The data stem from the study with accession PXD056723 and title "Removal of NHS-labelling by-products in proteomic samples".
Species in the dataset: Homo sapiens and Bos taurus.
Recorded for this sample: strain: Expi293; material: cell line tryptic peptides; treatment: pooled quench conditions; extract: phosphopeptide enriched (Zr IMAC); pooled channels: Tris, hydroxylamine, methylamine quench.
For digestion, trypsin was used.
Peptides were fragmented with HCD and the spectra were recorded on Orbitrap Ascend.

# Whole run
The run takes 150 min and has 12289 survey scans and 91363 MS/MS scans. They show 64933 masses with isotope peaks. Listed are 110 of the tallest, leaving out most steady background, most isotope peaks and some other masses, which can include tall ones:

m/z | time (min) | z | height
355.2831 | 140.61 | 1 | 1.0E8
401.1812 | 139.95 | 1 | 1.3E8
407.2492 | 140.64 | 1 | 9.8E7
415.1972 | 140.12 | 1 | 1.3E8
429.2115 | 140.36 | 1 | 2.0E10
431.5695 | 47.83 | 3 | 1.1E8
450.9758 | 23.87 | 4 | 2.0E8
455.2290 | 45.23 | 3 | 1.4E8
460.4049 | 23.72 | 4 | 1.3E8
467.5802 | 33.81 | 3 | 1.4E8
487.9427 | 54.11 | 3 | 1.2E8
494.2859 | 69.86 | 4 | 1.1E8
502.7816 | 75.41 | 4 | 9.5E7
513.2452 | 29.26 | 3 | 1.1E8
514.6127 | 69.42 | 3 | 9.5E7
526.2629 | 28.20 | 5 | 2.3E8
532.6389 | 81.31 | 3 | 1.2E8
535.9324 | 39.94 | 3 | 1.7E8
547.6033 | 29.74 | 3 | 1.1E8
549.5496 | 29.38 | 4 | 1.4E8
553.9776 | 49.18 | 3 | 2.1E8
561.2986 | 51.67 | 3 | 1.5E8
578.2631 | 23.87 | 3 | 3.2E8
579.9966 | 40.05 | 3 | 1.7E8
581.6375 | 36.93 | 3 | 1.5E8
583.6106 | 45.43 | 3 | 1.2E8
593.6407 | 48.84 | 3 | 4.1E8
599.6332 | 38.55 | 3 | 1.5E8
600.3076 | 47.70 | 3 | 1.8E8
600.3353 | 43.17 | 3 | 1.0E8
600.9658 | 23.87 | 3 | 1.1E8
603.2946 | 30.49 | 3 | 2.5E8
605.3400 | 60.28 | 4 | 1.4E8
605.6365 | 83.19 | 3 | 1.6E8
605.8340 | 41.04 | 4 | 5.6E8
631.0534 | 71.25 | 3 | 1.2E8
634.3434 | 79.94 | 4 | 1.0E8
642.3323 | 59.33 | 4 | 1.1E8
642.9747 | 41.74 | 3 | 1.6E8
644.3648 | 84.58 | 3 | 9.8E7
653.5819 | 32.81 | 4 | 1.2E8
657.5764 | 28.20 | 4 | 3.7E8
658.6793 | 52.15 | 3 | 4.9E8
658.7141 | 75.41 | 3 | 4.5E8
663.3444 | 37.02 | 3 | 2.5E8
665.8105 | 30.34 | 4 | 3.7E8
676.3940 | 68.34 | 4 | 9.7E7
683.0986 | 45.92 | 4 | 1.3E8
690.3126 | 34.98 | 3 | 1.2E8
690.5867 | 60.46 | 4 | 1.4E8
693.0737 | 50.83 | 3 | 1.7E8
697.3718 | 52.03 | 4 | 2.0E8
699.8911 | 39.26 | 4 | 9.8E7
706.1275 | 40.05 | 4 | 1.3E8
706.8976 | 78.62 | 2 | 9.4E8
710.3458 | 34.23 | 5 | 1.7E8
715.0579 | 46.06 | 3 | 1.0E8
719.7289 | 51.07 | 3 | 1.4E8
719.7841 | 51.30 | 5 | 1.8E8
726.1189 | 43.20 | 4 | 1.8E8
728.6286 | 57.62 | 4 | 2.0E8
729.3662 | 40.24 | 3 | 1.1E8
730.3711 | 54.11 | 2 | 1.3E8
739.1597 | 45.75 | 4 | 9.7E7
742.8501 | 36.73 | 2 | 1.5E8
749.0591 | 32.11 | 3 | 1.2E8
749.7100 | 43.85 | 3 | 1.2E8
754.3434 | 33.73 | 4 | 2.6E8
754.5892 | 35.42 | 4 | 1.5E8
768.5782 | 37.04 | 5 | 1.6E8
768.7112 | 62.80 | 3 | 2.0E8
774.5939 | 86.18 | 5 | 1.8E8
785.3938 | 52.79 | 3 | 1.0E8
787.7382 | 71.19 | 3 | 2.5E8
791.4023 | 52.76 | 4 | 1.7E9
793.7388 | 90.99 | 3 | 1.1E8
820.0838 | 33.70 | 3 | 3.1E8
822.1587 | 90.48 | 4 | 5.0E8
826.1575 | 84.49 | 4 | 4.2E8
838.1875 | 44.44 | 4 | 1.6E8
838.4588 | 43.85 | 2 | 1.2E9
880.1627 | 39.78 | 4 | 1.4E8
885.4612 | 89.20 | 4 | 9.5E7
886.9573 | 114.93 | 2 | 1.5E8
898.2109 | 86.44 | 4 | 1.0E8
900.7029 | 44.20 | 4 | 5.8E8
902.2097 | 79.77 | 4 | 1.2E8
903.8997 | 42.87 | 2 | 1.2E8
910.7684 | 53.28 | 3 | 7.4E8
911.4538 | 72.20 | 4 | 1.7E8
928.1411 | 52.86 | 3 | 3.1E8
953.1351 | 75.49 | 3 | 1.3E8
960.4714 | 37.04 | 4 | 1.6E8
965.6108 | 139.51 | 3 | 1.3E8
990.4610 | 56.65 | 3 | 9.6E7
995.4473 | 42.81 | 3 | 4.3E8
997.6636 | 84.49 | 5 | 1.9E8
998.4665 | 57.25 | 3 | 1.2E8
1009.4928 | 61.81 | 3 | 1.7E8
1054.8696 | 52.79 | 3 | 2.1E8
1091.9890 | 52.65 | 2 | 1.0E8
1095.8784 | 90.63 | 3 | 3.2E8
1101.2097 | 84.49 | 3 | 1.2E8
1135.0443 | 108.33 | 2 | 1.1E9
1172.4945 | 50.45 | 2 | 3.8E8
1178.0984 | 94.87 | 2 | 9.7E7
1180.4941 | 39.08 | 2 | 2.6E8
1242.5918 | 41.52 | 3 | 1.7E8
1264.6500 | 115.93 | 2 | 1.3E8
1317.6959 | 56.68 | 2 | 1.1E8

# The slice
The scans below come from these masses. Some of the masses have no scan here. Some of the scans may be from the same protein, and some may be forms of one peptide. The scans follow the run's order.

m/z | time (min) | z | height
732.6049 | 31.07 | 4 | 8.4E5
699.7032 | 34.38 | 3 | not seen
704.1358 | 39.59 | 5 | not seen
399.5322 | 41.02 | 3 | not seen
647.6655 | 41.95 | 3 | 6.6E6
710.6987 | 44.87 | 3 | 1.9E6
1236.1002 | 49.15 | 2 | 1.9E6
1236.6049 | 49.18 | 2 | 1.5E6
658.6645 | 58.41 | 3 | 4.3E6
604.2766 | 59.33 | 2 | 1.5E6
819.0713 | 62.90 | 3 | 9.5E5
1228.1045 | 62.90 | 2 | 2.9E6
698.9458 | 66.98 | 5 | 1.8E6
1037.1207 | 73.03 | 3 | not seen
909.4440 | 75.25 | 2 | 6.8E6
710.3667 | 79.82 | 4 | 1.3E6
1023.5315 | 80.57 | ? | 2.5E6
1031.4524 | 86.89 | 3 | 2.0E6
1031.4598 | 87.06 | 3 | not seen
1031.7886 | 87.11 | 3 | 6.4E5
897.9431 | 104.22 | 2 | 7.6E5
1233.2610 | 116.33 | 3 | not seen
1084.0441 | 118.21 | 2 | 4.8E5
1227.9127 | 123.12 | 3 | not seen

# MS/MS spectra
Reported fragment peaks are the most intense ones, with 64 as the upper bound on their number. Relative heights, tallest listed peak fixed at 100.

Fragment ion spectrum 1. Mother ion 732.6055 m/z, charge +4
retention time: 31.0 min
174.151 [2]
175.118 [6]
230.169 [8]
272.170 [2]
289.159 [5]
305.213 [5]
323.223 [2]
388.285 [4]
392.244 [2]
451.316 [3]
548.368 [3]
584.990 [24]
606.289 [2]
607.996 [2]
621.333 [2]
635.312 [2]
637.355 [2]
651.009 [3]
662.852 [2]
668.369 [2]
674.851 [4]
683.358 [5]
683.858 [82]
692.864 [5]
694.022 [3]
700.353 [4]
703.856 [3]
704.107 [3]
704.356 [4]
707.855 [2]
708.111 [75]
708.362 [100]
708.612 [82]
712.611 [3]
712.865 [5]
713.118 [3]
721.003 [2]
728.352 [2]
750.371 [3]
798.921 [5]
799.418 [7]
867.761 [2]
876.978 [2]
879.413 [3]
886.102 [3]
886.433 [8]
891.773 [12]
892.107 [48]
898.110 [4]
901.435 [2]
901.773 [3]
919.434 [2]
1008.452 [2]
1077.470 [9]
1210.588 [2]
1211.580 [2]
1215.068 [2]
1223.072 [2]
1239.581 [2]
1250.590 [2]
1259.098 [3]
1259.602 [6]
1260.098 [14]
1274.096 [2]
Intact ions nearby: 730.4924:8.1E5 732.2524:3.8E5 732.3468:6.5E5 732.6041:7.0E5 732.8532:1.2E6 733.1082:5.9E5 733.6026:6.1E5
Peak identities: 451.316 is y1 +K(tmtpro), 548.368 is y2 +P, 637.355 is y8^2, 876.978 is y12^2, 584.990 is y12^3, 621.333 is b3 +(tmtpro)-MGQ, 750.371 is b4 +E, 879.413 is b5 +E, 1008.452 is b6 +E, 1077.470 is b7-H3PO4, 708.111 is parent-H3PO4^4, 728.352 is parent-NH3^4, 305.213 is intact tag, 708.362 is parent-H3PO4^4 isotope, 708.612 is parent-H3PO4^4 2nd isotope
Top candidate: (tmtpro)-MGQEEES(ph)PPREERPQQSPK(tmtpro) - highly likely
Protein: Tetratricopeptide repeat protein 31 (TTC31, Q49AM3)

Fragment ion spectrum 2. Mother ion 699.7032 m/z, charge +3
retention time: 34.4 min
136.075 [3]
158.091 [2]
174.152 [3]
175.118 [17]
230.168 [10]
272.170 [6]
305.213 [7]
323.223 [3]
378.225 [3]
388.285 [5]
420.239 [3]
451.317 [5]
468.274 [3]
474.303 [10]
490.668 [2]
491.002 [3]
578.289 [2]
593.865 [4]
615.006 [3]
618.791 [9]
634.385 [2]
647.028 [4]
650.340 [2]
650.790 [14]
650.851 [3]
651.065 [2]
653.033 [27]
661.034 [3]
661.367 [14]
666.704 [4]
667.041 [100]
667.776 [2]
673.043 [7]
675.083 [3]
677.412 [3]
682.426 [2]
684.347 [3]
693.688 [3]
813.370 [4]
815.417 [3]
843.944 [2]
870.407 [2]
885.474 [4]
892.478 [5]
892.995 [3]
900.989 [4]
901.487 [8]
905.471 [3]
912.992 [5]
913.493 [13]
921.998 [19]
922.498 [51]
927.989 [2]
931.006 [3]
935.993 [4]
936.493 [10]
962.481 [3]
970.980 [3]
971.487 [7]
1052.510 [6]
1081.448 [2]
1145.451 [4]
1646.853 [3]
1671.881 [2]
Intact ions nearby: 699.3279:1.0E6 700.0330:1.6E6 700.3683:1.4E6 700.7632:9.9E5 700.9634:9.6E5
Peak identities: 175.118 is y1 +R, 474.303 is y5^2, 815.417 is y11^2, 468.274 is b1 +(tmtpro)-Y, 684.347 is b3 +SE, 870.407 is b5 +EG, 158.091 is y1-NH3, 593.865 is y8-H3PO4^2, 1052.510 is b7-H3PO4, 667.041 is parent-H3PO4^3, 136.075 is imm. Y, 305.213 is intact tag
Top candidate: (tmtpro)-YSEEGLS(ph)PSK(tmtpro)RR - almost certain
Protein: Bromodomain adjacent to zinc finger domain protein 2A (BAZ2A, Q9UIF9)

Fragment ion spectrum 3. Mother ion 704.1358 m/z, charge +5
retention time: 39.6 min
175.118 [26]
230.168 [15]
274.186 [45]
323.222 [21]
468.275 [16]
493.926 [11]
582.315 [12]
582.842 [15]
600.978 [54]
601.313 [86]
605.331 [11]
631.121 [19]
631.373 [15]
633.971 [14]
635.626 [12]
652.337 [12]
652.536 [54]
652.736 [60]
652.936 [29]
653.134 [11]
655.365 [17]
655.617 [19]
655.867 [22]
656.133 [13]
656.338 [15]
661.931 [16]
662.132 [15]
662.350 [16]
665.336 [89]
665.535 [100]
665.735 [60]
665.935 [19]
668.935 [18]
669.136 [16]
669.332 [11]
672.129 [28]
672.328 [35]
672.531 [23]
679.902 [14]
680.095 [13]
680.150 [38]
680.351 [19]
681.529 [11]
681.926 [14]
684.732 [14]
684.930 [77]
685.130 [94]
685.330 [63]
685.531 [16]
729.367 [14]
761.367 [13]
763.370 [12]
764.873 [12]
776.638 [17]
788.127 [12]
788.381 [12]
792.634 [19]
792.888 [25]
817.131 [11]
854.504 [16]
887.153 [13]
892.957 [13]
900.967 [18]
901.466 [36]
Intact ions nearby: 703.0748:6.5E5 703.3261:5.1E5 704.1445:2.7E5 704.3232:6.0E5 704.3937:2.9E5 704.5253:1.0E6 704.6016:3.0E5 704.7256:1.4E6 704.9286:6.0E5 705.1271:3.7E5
Peak identities: nothing assigned
Top candidate: unidentified

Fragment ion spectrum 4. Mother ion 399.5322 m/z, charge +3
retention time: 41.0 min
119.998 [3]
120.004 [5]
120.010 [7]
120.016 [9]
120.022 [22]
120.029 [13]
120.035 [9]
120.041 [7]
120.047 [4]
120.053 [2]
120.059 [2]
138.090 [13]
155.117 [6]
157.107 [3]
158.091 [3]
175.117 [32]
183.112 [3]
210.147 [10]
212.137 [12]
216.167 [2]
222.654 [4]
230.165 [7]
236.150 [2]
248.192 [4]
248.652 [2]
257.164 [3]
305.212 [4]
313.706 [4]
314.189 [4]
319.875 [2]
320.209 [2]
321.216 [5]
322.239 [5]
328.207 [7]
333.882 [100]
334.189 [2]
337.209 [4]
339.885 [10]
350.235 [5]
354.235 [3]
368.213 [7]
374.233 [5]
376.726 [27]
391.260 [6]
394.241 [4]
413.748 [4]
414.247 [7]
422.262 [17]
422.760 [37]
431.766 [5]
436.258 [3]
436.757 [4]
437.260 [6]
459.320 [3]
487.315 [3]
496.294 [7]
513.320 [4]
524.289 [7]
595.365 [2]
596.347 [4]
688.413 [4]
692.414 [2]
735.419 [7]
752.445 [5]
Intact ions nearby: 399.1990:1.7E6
Peak identities: 175.117 is y1 +R, 735.419 is y6, 368.213 is y6^2, 157.107 is y1-H2O, 158.091 is y1-NH3, 314.189 is y2-NH3
Top candidate: (ac)-M(ox)GQSGLFSRR - about even
Protein: Tyrosine-protein phosphatase non-receptor type 13 (PTPN13, E1BKT4, Bos taurus), if the peptide is right

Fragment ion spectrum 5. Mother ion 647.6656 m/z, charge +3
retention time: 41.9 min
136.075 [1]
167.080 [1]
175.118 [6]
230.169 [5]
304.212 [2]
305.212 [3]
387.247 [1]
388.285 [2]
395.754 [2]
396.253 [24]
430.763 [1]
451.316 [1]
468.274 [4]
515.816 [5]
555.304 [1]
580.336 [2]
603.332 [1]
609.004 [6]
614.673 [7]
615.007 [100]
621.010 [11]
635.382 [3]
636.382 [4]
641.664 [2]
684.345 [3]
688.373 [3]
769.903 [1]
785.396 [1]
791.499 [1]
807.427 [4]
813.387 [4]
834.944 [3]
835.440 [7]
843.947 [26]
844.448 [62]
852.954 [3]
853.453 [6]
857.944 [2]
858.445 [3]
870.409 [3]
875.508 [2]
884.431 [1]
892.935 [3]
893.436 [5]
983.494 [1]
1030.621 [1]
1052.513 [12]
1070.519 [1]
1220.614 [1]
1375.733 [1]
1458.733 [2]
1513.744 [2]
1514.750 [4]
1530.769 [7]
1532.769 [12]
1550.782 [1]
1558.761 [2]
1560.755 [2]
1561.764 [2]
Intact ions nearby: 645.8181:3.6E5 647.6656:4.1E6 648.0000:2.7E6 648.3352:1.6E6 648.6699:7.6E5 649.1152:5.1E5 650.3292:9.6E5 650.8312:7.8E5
Compared with scan 2, the neutral mass is about 156.11 Da lighter. The peaks in common include scan 2's b1, b3, b5 and y1. Moved by the same mass, divided by the ion's charge: scan 2's y5^2 to 396.253 (y4^2 here).
Peak identities: 175.118 is y1 +R, 304.212 is y2^2 +K(tmtpro), 791.499 is y4 +PS, 396.253 is y4^2, 468.274 is b1 +(tmtpro)-Y, 555.304 is b2 +S, 684.345 is b3 +E, 813.387 is b4 +E, 870.409 is b5 +G, 983.494 is b6 +L, 387.247 is y4-H2O^2, 430.763 is y5-H3PO4^2, 1030.621 is y7-H3PO4, 515.816 is y7-H3PO4^2, 580.336 is y8-H3PO4^2, 1375.733 is y10-H3PO4, 688.373 is y10-H3PO4^2, 1052.513 is b7-H3PO4, 834.944 is b10-H3PO4^2, 785.396 is a4, 615.007 is parent-H3PO4^3, 641.664 is parent-H2O^3, 136.075 is imm. Y, 305.212 is intact tag
Top candidate: (tmtpro)-YSEEGLS(ph)PSK(tmtpro)R - almost certain
Protein: Bromodomain adjacent to zinc finger domain protein 2A (BAZ2A, Q9UIF9)

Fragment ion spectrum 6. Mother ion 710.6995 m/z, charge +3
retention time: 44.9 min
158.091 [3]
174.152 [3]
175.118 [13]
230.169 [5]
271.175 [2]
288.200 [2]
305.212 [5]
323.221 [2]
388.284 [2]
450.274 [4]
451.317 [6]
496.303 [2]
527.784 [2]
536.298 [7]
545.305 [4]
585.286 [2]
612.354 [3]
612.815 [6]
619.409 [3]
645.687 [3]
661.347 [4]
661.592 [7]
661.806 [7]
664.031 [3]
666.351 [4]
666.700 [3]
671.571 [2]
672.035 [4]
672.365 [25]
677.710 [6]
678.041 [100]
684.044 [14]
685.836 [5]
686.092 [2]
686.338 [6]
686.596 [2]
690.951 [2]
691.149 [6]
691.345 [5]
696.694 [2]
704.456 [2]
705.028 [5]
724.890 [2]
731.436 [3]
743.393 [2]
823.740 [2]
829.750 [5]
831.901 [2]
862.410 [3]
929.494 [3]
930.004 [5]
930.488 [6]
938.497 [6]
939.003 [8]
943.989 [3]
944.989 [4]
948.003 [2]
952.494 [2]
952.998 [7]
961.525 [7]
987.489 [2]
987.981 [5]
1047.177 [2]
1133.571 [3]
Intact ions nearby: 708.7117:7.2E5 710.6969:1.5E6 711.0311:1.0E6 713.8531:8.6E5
Peak identities: 175.118 is y1 +R, 288.200 is y2 +L, 731.436 is y7, 961.525 is y9 +TE, 1133.571 is y11 +GD, 585.286 is b7^2, 158.091 is y1-NH3, 271.175 is y2-NH3, 450.274 is b5-H3PO4^2, 536.298 is b7-H3PO4^2, 929.494 is b15-H3PO4^2, 678.041 is parent-H3PO4^3, 705.028 is parent-NH3^3, 305.212 is intact tag
Top candidate: (tmtpro)-RRVNS(ph)GDTEVGSSLLR - highly likely
Protein: E3 ubiquitin-protein ligase MYCBP2 (MYCBP2, O75592)

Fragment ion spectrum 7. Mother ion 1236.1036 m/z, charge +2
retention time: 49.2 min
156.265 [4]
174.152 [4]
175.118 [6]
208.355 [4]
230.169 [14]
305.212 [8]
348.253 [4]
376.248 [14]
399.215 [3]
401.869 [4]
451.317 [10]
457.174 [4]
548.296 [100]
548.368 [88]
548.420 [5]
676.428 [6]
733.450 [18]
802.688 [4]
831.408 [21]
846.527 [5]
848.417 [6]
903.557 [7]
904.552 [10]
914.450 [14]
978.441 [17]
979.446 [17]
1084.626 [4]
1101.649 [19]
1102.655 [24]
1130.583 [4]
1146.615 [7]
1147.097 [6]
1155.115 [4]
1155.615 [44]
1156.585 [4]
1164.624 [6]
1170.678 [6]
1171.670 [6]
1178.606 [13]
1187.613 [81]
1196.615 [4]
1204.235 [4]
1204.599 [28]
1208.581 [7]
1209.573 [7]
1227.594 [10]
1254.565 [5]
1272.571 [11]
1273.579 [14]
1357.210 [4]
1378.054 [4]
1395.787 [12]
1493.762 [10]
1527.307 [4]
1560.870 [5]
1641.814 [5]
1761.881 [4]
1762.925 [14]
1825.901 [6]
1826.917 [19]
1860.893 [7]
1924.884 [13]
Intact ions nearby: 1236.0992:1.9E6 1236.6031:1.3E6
Peak identities: 451.317 is y1 +K(tmtpro), 548.368 is y2 +P, 676.428 is y3 +Q, 733.450 is y4 +G, 846.527 is y5 +L, 903.557 is y6 +G, 1101.649 is y8 +PT, 1493.762 is y11 +PQS(ph), 376.248 is b1 +(tmtpro)-A, 548.296 is b3 +GD, 831.408 is b6 +PGE, 978.441 is b7 +M(ox), 1084.626 is y8-NH3, 1170.678 is y9-H3PO4, 1395.787 is y11-H3PO4, 914.450 is b7-CH4SO, 1272.571 is b10-H3PO4, 348.253 is a1, 1227.594 is parent-NH3^2, 305.212 is intact tag, 979.446 is b7 isotope, 1102.655 is y8 isotope, 1273.579 is b10-H3PO4 isotope
Top candidate: (tmtpro)-AGDPGEM(ox)PQS(ph)PTGLGQPK(tmtpro) - almost certain
Protein: Bromodomain adjacent to zinc finger domain protein 2A (BAZ2A, Q9UIF9)

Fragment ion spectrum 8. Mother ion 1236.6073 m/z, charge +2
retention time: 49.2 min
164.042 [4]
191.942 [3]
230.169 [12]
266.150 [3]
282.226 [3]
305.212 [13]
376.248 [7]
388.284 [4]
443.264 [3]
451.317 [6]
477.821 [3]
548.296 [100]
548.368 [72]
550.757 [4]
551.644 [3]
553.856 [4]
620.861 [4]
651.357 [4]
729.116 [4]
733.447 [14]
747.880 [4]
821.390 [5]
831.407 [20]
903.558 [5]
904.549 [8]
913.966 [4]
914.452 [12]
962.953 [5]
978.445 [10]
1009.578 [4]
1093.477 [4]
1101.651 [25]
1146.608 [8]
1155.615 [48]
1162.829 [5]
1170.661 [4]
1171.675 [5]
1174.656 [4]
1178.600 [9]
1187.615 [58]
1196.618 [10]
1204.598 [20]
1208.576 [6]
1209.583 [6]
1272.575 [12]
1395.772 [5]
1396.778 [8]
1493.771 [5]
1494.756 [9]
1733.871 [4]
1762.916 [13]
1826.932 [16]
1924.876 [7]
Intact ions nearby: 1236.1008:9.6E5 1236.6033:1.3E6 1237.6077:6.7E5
Peak identities: 451.317 is y1 +K(tmtpro), 548.368 is y2 +P, 733.447 is y4 +GQ, 903.558 is y6 +GL, 1101.651 is y8 +PT, 376.248 is b1 +(tmtpro)-A, 548.296 is b3 +GD, 831.407 is b6 +PGE, 978.445 is b7 +M(ox), 1170.661 is y9-H3PO4, 1395.772 is y11-H3PO4, 914.452 is b7-CH4SO, 1272.575 is b10-H3PO4, 305.212 is intact tag, 1171.675 is y9-H3PO4 isotope, 1396.778 is y11-H3PO4 isotope
Top candidate: (tmtpro)-AGDPGEM(ox)PQS(ph)PTGLGQPK(tmtpro) via the M+1 peak - more likely than not; else (tmtpro)-AGDPGEM(ox)PQ(deam)S(ph)PTGLGQPK(tmtpro) - less likely
Protein: Bromodomain adjacent to zinc finger domain protein 2A (BAZ2A, Q9UIF9)

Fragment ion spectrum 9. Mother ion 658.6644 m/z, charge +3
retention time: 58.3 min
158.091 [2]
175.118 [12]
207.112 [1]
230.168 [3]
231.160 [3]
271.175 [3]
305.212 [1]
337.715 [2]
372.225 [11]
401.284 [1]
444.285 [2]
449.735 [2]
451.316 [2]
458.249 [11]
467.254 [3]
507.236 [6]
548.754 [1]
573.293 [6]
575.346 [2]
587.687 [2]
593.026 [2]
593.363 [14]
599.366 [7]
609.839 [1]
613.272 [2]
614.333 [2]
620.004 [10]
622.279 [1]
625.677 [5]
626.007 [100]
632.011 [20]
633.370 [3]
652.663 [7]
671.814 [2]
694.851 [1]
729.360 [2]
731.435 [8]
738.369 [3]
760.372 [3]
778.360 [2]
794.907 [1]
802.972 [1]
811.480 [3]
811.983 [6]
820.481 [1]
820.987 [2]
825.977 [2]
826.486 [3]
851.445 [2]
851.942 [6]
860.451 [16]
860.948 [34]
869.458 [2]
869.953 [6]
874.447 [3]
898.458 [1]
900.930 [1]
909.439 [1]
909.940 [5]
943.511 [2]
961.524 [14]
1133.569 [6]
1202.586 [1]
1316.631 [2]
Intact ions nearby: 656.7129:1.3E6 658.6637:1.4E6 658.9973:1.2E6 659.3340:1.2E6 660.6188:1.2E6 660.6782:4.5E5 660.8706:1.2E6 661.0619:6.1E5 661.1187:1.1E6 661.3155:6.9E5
Relative to scan 6, the neutral mass is about 156.11 Da lighter. Recurring here: scan 6's y1, y7, y9 and y11. Shifted by that mass, divided by the ion's charge: that scan's b7^2 to 507.236 (b6^2 here).
Peak identities: 175.118 is y1 +R, 401.284 is y3 +LL, 575.346 is y5 +SS, 731.435 is y7 +VG, 961.524 is y9 +TE, 1133.569 is y11 +GD, 231.160 is b1^2 +(tmtpro)-R, 337.715 is b3^2 +VN, 507.236 is b6^2 +S(ph)GD, 622.279 is b8^2 +TE, 671.814 is b9^2 +V, 158.091 is y1-NH3, 271.175 is y2-NH3, 943.511 is y9-H2O, 1202.586 is y12-H3PO4, 1316.631 is y13-H3PO4, 372.225 is b4-H3PO4^2, 458.249 is b6-H3PO4^2, 548.754 is b7-H2O^2, 573.293 is b8-H3PO4^2, 613.272 is b8-H2O^2, 694.851 is b11-H3PO4^2, 738.369 is b12-H3PO4^2, 794.907 is b13-H3PO4^2, 851.445 is b14-H3PO4^2, 626.007 is parent-H3PO4^3, 652.663 is parent-H2O^3, 305.212 is intact tag
Top candidate: (tmtpro)-RVNS(ph)GDTEVGSSLLR - almost certain
Protein: E3 ubiquitin-protein ligase MYCBP2 (MYCBP2, O75592)

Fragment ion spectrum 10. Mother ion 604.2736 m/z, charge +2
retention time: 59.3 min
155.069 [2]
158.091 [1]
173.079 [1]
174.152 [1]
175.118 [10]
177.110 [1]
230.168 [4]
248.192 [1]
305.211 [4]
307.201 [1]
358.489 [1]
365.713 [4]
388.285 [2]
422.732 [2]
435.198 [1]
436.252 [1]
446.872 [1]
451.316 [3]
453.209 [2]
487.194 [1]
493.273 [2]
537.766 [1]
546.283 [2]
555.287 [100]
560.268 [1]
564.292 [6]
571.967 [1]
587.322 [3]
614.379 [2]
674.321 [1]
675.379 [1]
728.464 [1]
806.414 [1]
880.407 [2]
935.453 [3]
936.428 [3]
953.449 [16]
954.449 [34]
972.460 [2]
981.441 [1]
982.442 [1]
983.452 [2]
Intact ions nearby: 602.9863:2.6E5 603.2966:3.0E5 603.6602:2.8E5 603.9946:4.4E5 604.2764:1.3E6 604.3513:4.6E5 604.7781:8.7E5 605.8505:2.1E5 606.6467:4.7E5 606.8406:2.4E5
Peak identities: 175.118 is y1 +R, 435.198 is y3 +ME, 436.252 is b1 +(tmtpro)-M, 493.273 is b2 +G, 158.091 is y1-NH3, 674.321 is y6-H3PO4, 675.379 is b4-H3PO4, 806.414 is b5-H3PO4, 935.453 is b6-H3PO4, 555.287 is parent-H3PO4^2
Top candidate: (tmtpro)-MGLS(ph)MER - almost certain
Protein: Heterogeneous nuclear ribonucleoprotein M (HNRNPM, P52272)

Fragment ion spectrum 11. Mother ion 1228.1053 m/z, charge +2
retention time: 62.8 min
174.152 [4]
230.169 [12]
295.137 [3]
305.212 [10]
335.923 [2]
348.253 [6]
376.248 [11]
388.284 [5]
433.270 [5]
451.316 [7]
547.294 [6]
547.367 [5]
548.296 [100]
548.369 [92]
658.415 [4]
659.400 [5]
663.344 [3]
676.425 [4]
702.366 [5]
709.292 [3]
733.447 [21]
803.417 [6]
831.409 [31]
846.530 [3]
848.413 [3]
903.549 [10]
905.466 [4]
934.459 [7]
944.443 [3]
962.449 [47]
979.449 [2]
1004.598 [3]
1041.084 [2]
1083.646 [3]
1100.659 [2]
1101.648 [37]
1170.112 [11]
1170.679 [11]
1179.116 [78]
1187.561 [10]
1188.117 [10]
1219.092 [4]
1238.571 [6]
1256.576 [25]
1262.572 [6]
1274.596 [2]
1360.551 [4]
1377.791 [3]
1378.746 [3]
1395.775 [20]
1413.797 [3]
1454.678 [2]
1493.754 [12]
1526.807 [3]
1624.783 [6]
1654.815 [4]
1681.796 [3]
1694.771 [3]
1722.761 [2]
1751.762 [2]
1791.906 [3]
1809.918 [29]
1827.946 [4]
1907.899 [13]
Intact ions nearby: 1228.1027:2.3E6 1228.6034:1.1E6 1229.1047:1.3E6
Compared with scan 7, the neutral mass is about 16.00 Da lighter. Shared peaks include that scan's y1, y2, y3, y4, y5, y6, y8 and y11. Shifted by that mass: scan 7's b7 to 962.449.
Peak identities: 451.316 is y1 +K(tmtpro), 548.369 is y2 +P, 676.425 is y3 +Q, 733.447 is y4 +G, 846.530 is y5 +L, 903.549 is y6 +G, 1004.598 is y7 +T, 1101.648 is y8 +P, 1493.754 is y11 +PQS(ph), 1624.783 is y12 +M, 1907.899 is y15 +PGE, 376.248 is b1 +(tmtpro)-A, 433.270 is b2 +G, 548.296 is b3 +D, 702.366 is b5 +PG, 831.409 is b6 +E, 962.449 is b7 +M, 1187.561 is b9 +PQ, 1722.761 is b14, 658.415 is y3-H2O, 659.400 is y3-NH3, 1083.646 is y8-H2O, 1170.679 is y9-H3PO4, 1395.775 is y11-H3PO4, 1526.807 is y12-H3PO4, 1809.918 is y15-H3PO4, 905.466 is y15-H3PO4^2, 944.443 is b7-H2O, 1256.576 is b10-H3PO4, 1454.678 is b12-H3PO4, 1681.796 is b15-H3PO4, 348.253 is a1, 803.417 is a6, 934.459 is a7, 1694.771 is a14, 1179.116 is parent-H3PO4^2, 1219.092 is parent-H2O^2, 305.212 is intact tag
Top candidate: (tmtpro)-AGDPGEMPQS(ph)PTGLGQPK(tmtpro) - almost certain
Protein: Bromodomain adjacent to zinc finger domain protein 2A (BAZ2A, Q9UIF9)

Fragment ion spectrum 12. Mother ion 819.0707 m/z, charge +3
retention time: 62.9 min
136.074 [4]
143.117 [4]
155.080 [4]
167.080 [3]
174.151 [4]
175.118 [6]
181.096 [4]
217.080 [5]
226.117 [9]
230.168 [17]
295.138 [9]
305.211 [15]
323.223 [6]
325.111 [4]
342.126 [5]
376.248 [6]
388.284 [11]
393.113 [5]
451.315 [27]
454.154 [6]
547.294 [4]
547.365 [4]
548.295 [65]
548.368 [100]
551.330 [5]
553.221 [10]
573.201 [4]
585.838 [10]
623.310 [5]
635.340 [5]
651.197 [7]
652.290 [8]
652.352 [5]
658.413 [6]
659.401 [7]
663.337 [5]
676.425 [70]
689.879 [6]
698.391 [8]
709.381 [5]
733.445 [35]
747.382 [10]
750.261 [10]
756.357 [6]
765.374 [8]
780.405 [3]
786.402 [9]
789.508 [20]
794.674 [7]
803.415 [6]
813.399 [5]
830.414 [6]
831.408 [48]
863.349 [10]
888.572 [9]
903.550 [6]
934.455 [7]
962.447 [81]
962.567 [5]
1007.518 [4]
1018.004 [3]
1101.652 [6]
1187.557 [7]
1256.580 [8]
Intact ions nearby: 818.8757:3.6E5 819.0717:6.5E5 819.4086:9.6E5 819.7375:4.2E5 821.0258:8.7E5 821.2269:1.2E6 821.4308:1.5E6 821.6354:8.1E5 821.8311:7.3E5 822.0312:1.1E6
Same neutral mass as scan 11, at another charge and at about the same time. Shared peaks include that scan's b7, b9, y1, y2, y3, y4, y6 and y8.
Peak identities: 451.315 is y1 +K(tmtpro), 548.368 is y2 +P, 676.425 is y3 +Q, 733.445 is y4 +G, 903.550 is y6 +GL, 1101.652 is y8 +PT, 551.330 is y8^2, 747.382 is y11^2 +PQS(ph), 376.248 is b1 +(tmtpro)-A, 548.295 is b3 +GD, 831.408 is b6 +PGE, 962.447 is b7 +M, 1187.557 is b9 +PQ, 658.413 is y3-H2O, 659.401 is y3-NH3, 585.838 is y9-H3PO4^2, 698.391 is y11-H3PO4^2, 1256.580 is b10-H3PO4, 803.415 is a6, 934.455 is a7, 813.399 is parent-NH3^3, 155.080 is int. PG, 226.117 is int. PQ, 393.113 is int. PQS(ph), 305.211 is intact tag
Top candidate: (tmtpro)-AGDPGEMPQS(ph)PTGLGQPK(tmtpro) - almost certain
Protein: Bromodomain adjacent to zinc finger domain protein 2A (BAZ2A, Q9UIF9)

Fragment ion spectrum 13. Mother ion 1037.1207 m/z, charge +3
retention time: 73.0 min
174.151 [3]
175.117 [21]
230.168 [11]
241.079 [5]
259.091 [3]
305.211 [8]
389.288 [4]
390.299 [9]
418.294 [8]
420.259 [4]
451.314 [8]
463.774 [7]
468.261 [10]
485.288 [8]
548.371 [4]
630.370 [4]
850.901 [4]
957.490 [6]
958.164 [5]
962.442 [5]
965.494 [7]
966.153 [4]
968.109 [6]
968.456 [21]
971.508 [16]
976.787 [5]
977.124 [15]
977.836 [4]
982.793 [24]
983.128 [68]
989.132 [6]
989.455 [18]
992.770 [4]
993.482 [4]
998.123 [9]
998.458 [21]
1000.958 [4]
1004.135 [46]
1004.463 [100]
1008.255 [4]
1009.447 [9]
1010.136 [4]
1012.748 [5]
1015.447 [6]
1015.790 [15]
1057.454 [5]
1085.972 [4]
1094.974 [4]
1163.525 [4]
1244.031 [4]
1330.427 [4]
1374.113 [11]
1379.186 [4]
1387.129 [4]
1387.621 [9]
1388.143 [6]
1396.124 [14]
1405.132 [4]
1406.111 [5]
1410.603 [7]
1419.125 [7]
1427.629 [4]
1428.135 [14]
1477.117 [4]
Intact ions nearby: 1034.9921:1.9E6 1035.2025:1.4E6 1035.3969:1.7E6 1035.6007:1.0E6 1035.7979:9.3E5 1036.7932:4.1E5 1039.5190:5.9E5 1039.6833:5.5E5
Peak identities: 175.117 is y1 +R, 485.288 is y4 +PGR, 420.259 is y8^2, 463.774 is y9^2 +S, 850.901 is y15^2, 1009.447 is y18^2 +GME, 418.294 is b1 +(tmtpro)-I, 468.261 is y4-NH3, 630.370 is b3-CH4SO, 993.482 is b6-H3PO4, 390.299 is a1, 1015.447 is parent-CH4SO^3, 305.211 is intact tag
Top candidate: (tmtpro)-IM(ox)EETS(ph)GMEEEEEEESIAAVPGRR via the M+1 peak - more likely than not; else (tmtpro)-IM(ox)EET(ph)SGMEEEEEEESIAAVPGRR via the M+1 peak - less likely
Protein: Bromodomain adjacent to zinc finger domain protein 2A (BAZ2A, Q9UIF9)

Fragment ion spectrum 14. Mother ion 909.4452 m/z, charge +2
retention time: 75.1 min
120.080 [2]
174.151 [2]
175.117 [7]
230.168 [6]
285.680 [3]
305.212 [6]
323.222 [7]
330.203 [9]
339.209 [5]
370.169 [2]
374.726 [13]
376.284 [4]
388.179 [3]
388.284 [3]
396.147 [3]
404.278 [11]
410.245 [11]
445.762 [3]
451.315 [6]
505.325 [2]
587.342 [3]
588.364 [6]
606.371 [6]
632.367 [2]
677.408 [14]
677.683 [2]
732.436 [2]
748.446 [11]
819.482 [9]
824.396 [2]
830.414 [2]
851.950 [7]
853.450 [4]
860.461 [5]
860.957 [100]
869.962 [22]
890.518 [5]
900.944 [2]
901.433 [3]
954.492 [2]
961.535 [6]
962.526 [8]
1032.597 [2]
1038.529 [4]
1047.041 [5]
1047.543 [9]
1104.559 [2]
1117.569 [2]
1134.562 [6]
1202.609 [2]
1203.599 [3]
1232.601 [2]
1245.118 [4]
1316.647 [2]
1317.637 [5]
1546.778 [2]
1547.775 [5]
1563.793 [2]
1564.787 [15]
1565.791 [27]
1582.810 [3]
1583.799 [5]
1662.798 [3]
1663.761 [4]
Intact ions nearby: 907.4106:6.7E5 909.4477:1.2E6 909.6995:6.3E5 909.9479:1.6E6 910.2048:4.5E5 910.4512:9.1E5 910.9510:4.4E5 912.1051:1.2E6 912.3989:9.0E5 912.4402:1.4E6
Peak identities: 175.117 is y1 +R, 632.367 is y6, 961.535 is y9 +TEV, 404.278 is b1 +(tmtpro)-V, 1202.609 is y12-H3PO4, 1316.647 is y13-H3PO4, 587.342 is b3-H3PO4, 1232.601 is b10-H3PO4, 376.284 is a1, 860.461 is parent-H3PO4^2, 900.944 is parent-NH3^2, 305.212 is intact tag
Top candidate: (tmtpro)-VNS(ph)GDTEVGSSLLR - highly likely
Protein: E3 ubiquitin-protein ligase MYCBP2 (MYCBP2, O75592)

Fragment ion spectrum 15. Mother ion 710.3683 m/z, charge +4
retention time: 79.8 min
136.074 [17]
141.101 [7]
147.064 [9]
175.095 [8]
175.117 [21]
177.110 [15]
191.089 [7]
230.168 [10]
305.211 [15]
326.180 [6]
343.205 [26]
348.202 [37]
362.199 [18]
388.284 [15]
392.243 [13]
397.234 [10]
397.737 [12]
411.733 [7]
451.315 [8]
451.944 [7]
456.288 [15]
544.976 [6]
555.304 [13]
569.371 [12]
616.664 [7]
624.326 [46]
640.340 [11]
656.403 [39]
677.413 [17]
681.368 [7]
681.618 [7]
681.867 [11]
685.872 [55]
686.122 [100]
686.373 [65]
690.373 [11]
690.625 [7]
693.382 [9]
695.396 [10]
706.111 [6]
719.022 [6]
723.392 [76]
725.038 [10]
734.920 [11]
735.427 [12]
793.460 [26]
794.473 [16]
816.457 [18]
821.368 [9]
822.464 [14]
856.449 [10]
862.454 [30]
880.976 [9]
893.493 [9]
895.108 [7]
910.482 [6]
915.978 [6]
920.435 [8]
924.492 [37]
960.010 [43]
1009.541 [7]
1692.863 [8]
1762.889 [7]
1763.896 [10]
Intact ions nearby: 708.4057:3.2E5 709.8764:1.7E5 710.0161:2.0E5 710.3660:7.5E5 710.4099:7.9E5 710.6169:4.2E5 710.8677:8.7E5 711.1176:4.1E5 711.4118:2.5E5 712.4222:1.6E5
Peak identities: 175.117 is y1 +R, 343.205 is y3 +PA, 456.288 is y4 +L, 569.371 is y5 +I, 656.403 is y6 +S, 793.460 is y7 +H, 397.234 is y7^2, 677.413 is y9^2 +K(tmtpro)Q, 451.944 is y9^3, 734.920 is y10^2 +D, 816.457 is y11^2 +Y, 880.976 is y12^2 +E, 924.492 is y13^2 +S, 616.664 is y13^3, 960.010 is y14^2 +A, 640.340 is y14^3, 1009.541 is y15^2 +V, 392.243 is b1 +(tmtpro)-S, 555.304 is b2 +Y, 821.368 is b4 +S(ph)V, 920.435 is b5 +V, 326.180 is y3-NH3, 915.978 is y13-NH3^2, 624.326 is b3-H3PO4, 723.392 is b4-H3PO4, 822.464 is b5-H3PO4, 893.493 is b6-H3PO4, 910.482 is b11-H3PO4^2, 685.872 is parent-H3PO4^4, 706.111 is parent-NH3^4, 136.074 is imm. Y, 305.211 is intact tag, 686.122 is parent-H3PO4^4 isotope, 686.373 is parent-H3PO4^4 2nd isotope, 735.427 is y10^2 isotope
Top candidate: (tmtpro)-SYS(ph)VVASEYDK(tmtpro)QHSILPAR - almost certain
Protein: E3 ubiquitin-protein ligase MYCBP2 (MYCBP2, O75592)

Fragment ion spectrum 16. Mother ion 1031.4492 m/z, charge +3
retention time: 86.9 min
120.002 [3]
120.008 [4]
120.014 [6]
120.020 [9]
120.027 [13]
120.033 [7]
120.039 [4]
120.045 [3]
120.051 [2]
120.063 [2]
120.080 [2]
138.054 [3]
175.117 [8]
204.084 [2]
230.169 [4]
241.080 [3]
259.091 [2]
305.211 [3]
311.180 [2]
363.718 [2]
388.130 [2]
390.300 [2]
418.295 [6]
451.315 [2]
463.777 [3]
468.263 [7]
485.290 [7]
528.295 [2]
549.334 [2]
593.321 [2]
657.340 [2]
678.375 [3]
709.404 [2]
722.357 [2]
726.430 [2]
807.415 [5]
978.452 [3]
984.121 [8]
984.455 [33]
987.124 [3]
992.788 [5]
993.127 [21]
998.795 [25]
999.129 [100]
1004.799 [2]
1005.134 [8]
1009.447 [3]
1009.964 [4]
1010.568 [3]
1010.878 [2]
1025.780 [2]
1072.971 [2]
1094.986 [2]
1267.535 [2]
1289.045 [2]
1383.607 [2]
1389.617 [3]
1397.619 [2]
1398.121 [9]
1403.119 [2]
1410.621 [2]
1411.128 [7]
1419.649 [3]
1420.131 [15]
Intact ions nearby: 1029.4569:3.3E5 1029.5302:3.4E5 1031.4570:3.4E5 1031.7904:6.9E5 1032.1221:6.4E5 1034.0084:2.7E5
Peak identities: 175.117 is y1 +R, 485.290 is y4 +PGR, 726.430 is y7 +AAV, 363.718 is y7^2, 463.777 is y9^2 +SI, 528.295 is y10^2 +E, 657.340 is y12^2 +EE, 1009.447 is y18^2, 418.295 is b1 +(tmtpro)-I, 549.334 is b2 +M, 678.375 is b3 +E, 807.415 is b4 +E, 468.263 is y4-NH3, 709.404 is y7-NH3, 1289.045 is y23-H3PO4^2, 1410.621 is b23-H3PO4^2, 390.300 is a1, 998.795 is parent-H3PO4^3, 1025.780 is parent-NH3^3, 311.180 is int. PGR, 388.130 is int. EEE, 305.211 is intact tag, 1411.128 is b23-H3PO4^2 isotope
Top candidate: (tmtpro)-IMEETS(ph)GMEEEEEEESIAAVPGRR - more likely than not; else (tmtpro)-IMEET(ph)SGMEEEEEEESIAAVPGRR - less likely
Protein: Bromodomain adjacent to zinc finger domain protein 2A (BAZ2A, Q9UIF9)

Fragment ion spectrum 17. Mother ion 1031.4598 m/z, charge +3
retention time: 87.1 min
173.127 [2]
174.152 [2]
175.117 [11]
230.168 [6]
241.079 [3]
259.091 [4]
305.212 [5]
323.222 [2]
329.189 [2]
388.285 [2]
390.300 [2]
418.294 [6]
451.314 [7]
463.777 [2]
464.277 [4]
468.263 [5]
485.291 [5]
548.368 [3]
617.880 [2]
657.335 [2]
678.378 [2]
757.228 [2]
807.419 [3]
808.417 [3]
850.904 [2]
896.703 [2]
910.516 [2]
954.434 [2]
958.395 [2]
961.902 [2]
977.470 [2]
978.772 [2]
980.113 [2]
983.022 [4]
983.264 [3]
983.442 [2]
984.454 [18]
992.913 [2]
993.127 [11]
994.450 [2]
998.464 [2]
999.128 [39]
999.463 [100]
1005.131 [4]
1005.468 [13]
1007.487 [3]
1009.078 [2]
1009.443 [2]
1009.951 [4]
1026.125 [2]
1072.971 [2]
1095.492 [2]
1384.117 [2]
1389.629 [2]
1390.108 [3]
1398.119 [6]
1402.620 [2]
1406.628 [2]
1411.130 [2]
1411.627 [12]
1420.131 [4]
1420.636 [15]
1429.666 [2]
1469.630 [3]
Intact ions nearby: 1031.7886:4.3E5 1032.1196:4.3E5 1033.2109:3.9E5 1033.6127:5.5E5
Peak identities: 175.117 is y1 +R, 485.291 is y4 +PGR, 463.777 is y9^2, 657.335 is y12^2 +EEE, 850.904 is y15^2 +EEE, 1009.443 is y18^2 +GME, 418.294 is b1 +(tmtpro)-I, 678.378 is b3 +ME, 807.419 is b4 +E, 468.263 is y4-NH3, 390.300 is a1, 305.212 is intact tag, 808.417 is b4 isotope, 1009.951 is y18^2 isotope
Top candidate: (tmtpro)-IMEETS(ph)GMEEEEEEESIAAVPGRR - about even; else (tmtpro)-IMEET(ph)SGMEEEEEEESIAAVPGRR - less likely
Protein: Bromodomain adjacent to zinc finger domain protein 2A (BAZ2A, Q9UIF9)

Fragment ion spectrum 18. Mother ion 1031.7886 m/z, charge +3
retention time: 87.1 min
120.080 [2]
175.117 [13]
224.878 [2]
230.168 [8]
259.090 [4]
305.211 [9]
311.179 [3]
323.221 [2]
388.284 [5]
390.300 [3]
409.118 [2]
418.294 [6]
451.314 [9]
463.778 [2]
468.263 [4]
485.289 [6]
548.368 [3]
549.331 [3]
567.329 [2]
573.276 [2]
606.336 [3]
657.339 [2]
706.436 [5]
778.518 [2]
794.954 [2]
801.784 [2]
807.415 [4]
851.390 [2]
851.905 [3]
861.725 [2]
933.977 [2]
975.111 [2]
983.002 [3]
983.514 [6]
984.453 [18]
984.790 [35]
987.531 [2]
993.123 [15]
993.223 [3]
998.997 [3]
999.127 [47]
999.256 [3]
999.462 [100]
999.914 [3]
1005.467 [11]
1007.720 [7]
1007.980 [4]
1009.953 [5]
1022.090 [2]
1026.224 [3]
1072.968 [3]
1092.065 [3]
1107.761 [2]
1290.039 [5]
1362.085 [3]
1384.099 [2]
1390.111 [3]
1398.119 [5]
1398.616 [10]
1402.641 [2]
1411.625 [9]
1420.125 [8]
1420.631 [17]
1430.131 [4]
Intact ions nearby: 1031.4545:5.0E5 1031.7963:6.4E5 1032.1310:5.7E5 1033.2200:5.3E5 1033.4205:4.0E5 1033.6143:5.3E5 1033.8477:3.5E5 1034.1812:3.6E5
Peak identities: 175.117 is y1 +R, 485.289 is y4 +PGR, 463.778 is y9^2, 657.339 is y12^2 +EEE, 418.294 is b1 +(tmtpro)-I, 549.331 is b2 +M, 807.415 is b4 +EE, 468.263 is y4-NH3, 567.329 is y5-NH3, 390.300 is a1, 305.211 is intact tag
Top candidate: (tmtpro)-IMEETS(ph)GMEEEEEEESIAAVPGRR via the M+1 peak - about even; else (tmtpro)-IMEET(ph)SGMEEEEEEESIAAVPGRR via the M+1 peak - less likely
Protein: Bromodomain adjacent to zinc finger domain protein 2A (BAZ2A, Q9UIF9)

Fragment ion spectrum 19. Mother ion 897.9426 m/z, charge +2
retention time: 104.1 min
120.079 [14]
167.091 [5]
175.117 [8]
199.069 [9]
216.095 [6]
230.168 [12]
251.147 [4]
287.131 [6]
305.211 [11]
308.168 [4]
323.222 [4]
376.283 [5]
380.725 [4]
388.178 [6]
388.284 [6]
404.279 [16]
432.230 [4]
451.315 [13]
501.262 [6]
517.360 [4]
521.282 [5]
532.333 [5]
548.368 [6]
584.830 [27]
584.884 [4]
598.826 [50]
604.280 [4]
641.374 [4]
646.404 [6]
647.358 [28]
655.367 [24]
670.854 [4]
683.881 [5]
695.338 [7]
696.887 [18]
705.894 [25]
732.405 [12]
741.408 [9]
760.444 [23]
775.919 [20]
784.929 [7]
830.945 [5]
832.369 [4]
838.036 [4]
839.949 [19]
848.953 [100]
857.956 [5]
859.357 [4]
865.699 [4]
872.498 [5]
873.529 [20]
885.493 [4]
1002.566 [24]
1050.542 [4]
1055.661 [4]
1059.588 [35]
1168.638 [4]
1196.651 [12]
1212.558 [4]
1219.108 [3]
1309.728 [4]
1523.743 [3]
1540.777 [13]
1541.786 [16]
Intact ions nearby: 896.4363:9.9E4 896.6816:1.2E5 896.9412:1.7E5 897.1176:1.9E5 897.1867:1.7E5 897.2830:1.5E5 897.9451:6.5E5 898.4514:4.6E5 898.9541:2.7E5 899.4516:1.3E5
Peak identities: 404.279 is b1 +(tmtpro)-V, 532.333 is b2 +Q, 647.358 is b3 +D, 760.444 is b4 +L, 873.529 is b5 +I, 1002.566 is b6 +E, 1059.588 is b7 +G, 1196.651 is b8 +H, 598.826 is b8^2, 1309.728 is b9 +L, 655.367 is b9^2, 705.894 is b10^2 +T, 741.408 is b11^2 +A, 216.095 is y2-H3PO4, 287.131 is y3-H3PO4, 388.178 is y4-H3PO4, 501.262 is y5-H3PO4, 695.338 is y7-H3PO4, 1050.542 is y10-H3PO4, 696.887 is b10-H2O^2, 732.405 is b11-H2O^2, 775.919 is b12-H3PO4^2, 376.283 is a1, 848.953 is parent-H3PO4^2, 251.147 is int. HL, 308.168 is int. GHL, 305.211 is intact tag
Top candidate: (tmtpro)-VQDLIEGHLTAS(ph)Q - highly likely
Protein: Gem-associated protein 6 (GEMIN6, Q8WXD5)

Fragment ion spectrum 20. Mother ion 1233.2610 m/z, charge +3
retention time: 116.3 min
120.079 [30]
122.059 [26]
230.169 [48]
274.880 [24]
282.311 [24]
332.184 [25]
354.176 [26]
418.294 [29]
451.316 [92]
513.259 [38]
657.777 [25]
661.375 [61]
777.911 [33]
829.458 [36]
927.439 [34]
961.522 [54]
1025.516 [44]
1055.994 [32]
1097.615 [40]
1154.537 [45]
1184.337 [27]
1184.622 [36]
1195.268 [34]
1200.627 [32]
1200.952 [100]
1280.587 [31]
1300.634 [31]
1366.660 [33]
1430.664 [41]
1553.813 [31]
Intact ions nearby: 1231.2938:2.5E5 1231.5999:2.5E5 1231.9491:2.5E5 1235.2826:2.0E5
Peak identities: 451.316 is y1 +K(tmtpro), 1025.516 is y6, 513.259 is y6^2, 1430.664 is y9 +FEE, 1055.994 is y16^2, 927.439 is b6, 1300.634 is b9 +PYI, 961.522 is y6-CH4SO, 1366.660 is y9-CH4SO, 661.375 is b4-H3PO4, 829.458 is b6-H3PO4, 120.079 is imm. F
Top candidate: (tmtpro)-STS(ph)VPAPYISVTPDASPNVFEEPESNM(ox)K(tmtpro) - about even; else (tmtpro)-S(ph)TSVPAPYISVTPDASPNVFEEPESNM(ox)K(tmtpro) - less likely; else (tmtpro)-ST(ph)SVPAPYISVTPDASPNVFEEPESNM(ox)K(tmtpro) - less likely
Protein: E3 ubiquitin-protein ligase MYCBP2 (MYCBP2, O75592)

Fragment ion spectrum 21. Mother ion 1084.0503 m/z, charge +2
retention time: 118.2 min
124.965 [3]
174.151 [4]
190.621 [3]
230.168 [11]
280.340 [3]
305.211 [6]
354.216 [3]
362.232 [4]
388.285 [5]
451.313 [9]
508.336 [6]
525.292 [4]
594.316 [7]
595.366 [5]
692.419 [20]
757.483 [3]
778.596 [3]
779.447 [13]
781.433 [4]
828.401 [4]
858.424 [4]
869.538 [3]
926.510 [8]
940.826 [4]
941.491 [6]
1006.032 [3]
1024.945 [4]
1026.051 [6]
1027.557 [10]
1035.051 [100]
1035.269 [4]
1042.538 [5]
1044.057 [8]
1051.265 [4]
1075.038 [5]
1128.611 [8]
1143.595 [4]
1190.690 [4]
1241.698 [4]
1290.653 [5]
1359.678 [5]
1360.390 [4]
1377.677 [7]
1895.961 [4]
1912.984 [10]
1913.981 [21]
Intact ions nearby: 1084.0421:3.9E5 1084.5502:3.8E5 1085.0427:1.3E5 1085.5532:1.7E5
Peak identities: 451.313 is y1 +K(tmtpro), 508.336 is y2 +G, 595.366 is y3 +S, 692.419 is y4 +P, 779.447 is y5 +S, 926.510 is y6 +F, 1027.557 is y7 +T, 1128.611 is y8 +T, 1241.698 is y9 +L, 362.232 is b1 +(tmtpro)-G, 525.292 is b2 +Y, 594.316 is b3-H3PO4, 828.401 is b5-H3PO4, 941.491 is b6-H3PO4, 1042.538 is b7-H3PO4, 1143.595 is b8-H3PO4, 1290.653 is b9-H3PO4, 1377.677 is b10-H3PO4, 1035.051 is parent-H3PO4^2, 1075.038 is parent-H2O^2, 305.211 is intact tag
Top candidate: (tmtpro)-GYS(ph)FSLTTFSPSGK(tmtpro) - more likely than not; else (tmtpro)-GYSFS(ph)LTTFSPSGK(tmtpro) - less likely
Protein: Proteasome subunit alpha type-2 (PSMA2, P25787)

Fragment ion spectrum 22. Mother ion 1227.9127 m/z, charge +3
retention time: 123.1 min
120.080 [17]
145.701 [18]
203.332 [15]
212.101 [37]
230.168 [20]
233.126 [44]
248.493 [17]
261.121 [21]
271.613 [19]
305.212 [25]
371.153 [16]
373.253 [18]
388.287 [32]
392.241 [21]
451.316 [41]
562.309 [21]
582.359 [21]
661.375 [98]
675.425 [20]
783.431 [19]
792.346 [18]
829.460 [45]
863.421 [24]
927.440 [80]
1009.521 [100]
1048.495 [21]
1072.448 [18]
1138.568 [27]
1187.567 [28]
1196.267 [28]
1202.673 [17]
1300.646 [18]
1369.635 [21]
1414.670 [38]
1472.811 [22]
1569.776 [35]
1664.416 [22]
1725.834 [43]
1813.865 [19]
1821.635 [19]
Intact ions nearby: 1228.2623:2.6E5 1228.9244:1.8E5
Peak identities: 451.316 is y1 +K(tmtpro), 582.359 is y2 +M, 783.431 is y4 +SN, 1009.521 is y6 +PE, 1138.568 is y7 +E, 1414.670 is y9 +FE, 392.241 is b1 +(tmtpro)-S, 927.440 is b6, 1187.567 is b8 +PY, 1300.646 is b9 +I, 1369.635 is y22-NH3^2, 562.309 is b3-H3PO4, 661.375 is b4-H3PO4, 829.460 is b6-H3PO4, 1202.673 is b9-H3PO4, 1569.776 is b12-H2O, 212.101 is int. PN, 233.126 is int. PY-CO, 261.121 is int. PY, 371.153 is int. PDAS, 120.080 is imm. F, 305.212 is intact tag
Top candidate: (tmtpro)-STS(ph)VPAPYISVTPDASPNVFEEPESNMK(tmtpro) - more likely than not; else (tmtpro)-ST(ph)SVPAPYISVTPDASPNVFEEPESNMK(tmtpro) - less likely
Protein: E3 ubiquitin-protein ligase MYCBP2 (MYCBP2, O75592)

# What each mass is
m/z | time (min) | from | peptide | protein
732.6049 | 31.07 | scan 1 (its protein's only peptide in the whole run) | (tmtpro)-MGQEEES(ph)PPREERPQQSPK(tmtpro) | TTC31 (rests on one peptide)
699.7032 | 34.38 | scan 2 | (tmtpro)-YSEEGLS(ph)PSK(tmtpro)RR | BAZ2A
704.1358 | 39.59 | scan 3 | no label | -
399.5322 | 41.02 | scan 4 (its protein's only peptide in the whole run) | (ac)-M(ox)GQSGLFSRR (uncertain) | PTPN13, if the peptide is right (rests on one peptide)
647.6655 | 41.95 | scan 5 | (tmtpro)-YSEEGLS(ph)PSK(tmtpro)R | BAZ2A
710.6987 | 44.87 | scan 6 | (tmtpro)-RRVNS(ph)GDTEVGSSLLR | MYCBP2
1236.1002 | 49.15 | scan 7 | (tmtpro)-AGDPGEM(ox)PQS(ph)PTGLGQPK(tmtpro) | BAZ2A
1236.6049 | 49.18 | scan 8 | (tmtpro)-AGDPGEM(ox)PQS(ph)PTGLGQPK(tmtpro) via the M+1 peak (uncertain) | BAZ2A
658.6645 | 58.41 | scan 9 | (tmtpro)-RVNS(ph)GDTEVGSSLLR | MYCBP2
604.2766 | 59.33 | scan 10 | (tmtpro)-MGLS(ph)MER | HNRNPM
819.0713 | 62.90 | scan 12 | (tmtpro)-AGDPGEMPQS(ph)PTGLGQPK(tmtpro) | BAZ2A
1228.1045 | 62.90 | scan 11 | (tmtpro)-AGDPGEMPQS(ph)PTGLGQPK(tmtpro) | BAZ2A
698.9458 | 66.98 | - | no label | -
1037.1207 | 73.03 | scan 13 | (tmtpro)-IM(ox)EETS(ph)GMEEEEEEESIAAVPGRR via the M+1 peak (site uncertain) | BAZ2A
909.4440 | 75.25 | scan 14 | (tmtpro)-VNS(ph)GDTEVGSSLLR | MYCBP2
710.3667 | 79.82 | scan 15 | (tmtpro)-SYS(ph)VVASEYDK(tmtpro)QHSILPAR | MYCBP2
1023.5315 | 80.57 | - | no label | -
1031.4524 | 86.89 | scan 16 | (tmtpro)-IMEETS(ph)GMEEEEEEESIAAVPGRR (site uncertain) | BAZ2A
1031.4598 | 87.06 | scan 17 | (tmtpro)-IMEETS(ph)GMEEEEEEESIAAVPGRR (site uncertain) | BAZ2A
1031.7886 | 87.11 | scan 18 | (tmtpro)-IMEETS(ph)GMEEEEEEESIAAVPGRR via the M+1 peak (site uncertain) | BAZ2A
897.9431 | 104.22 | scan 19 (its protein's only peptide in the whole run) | (tmtpro)-VQDLIEGHLTAS(ph)Q | GEMIN6 (rests on one peptide)
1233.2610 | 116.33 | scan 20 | (tmtpro)-STS(ph)VPAPYISVTPDASPNVFEEPESNM(ox)K(tmtpro) (site uncertain) | MYCBP2
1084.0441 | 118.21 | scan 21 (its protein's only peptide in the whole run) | (tmtpro)-GYS(ph)FSLTTFSPSGK(tmtpro) (site uncertain) | PSMA2 (rests on one peptide)
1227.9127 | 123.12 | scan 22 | (tmtpro)-STS(ph)VPAPYISVTPDASPNVFEEPESNMK(tmtpro) (site uncertain) | MYCBP2

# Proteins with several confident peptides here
- Scans 2, 5, 7, 8, 11, 12, 13, 16, 17 and 18: 4 peptides of Bromodomain adjacent to zinc finger domain protein 2A (BAZ2A, Q9UIF9). These scans cover residues 1046-1069, 1388-1405 and 1777-1788 of its 1905 residues.
- Scans 6, 9, 14, 15, 20 and 22: 5 peptides of E3 ubiquitin-protein ligase MYCBP2 (MYCBP2, O75592). These scans cover residues 3424-3451, 3476-3494 and 3501-3516 of its 4678 residues.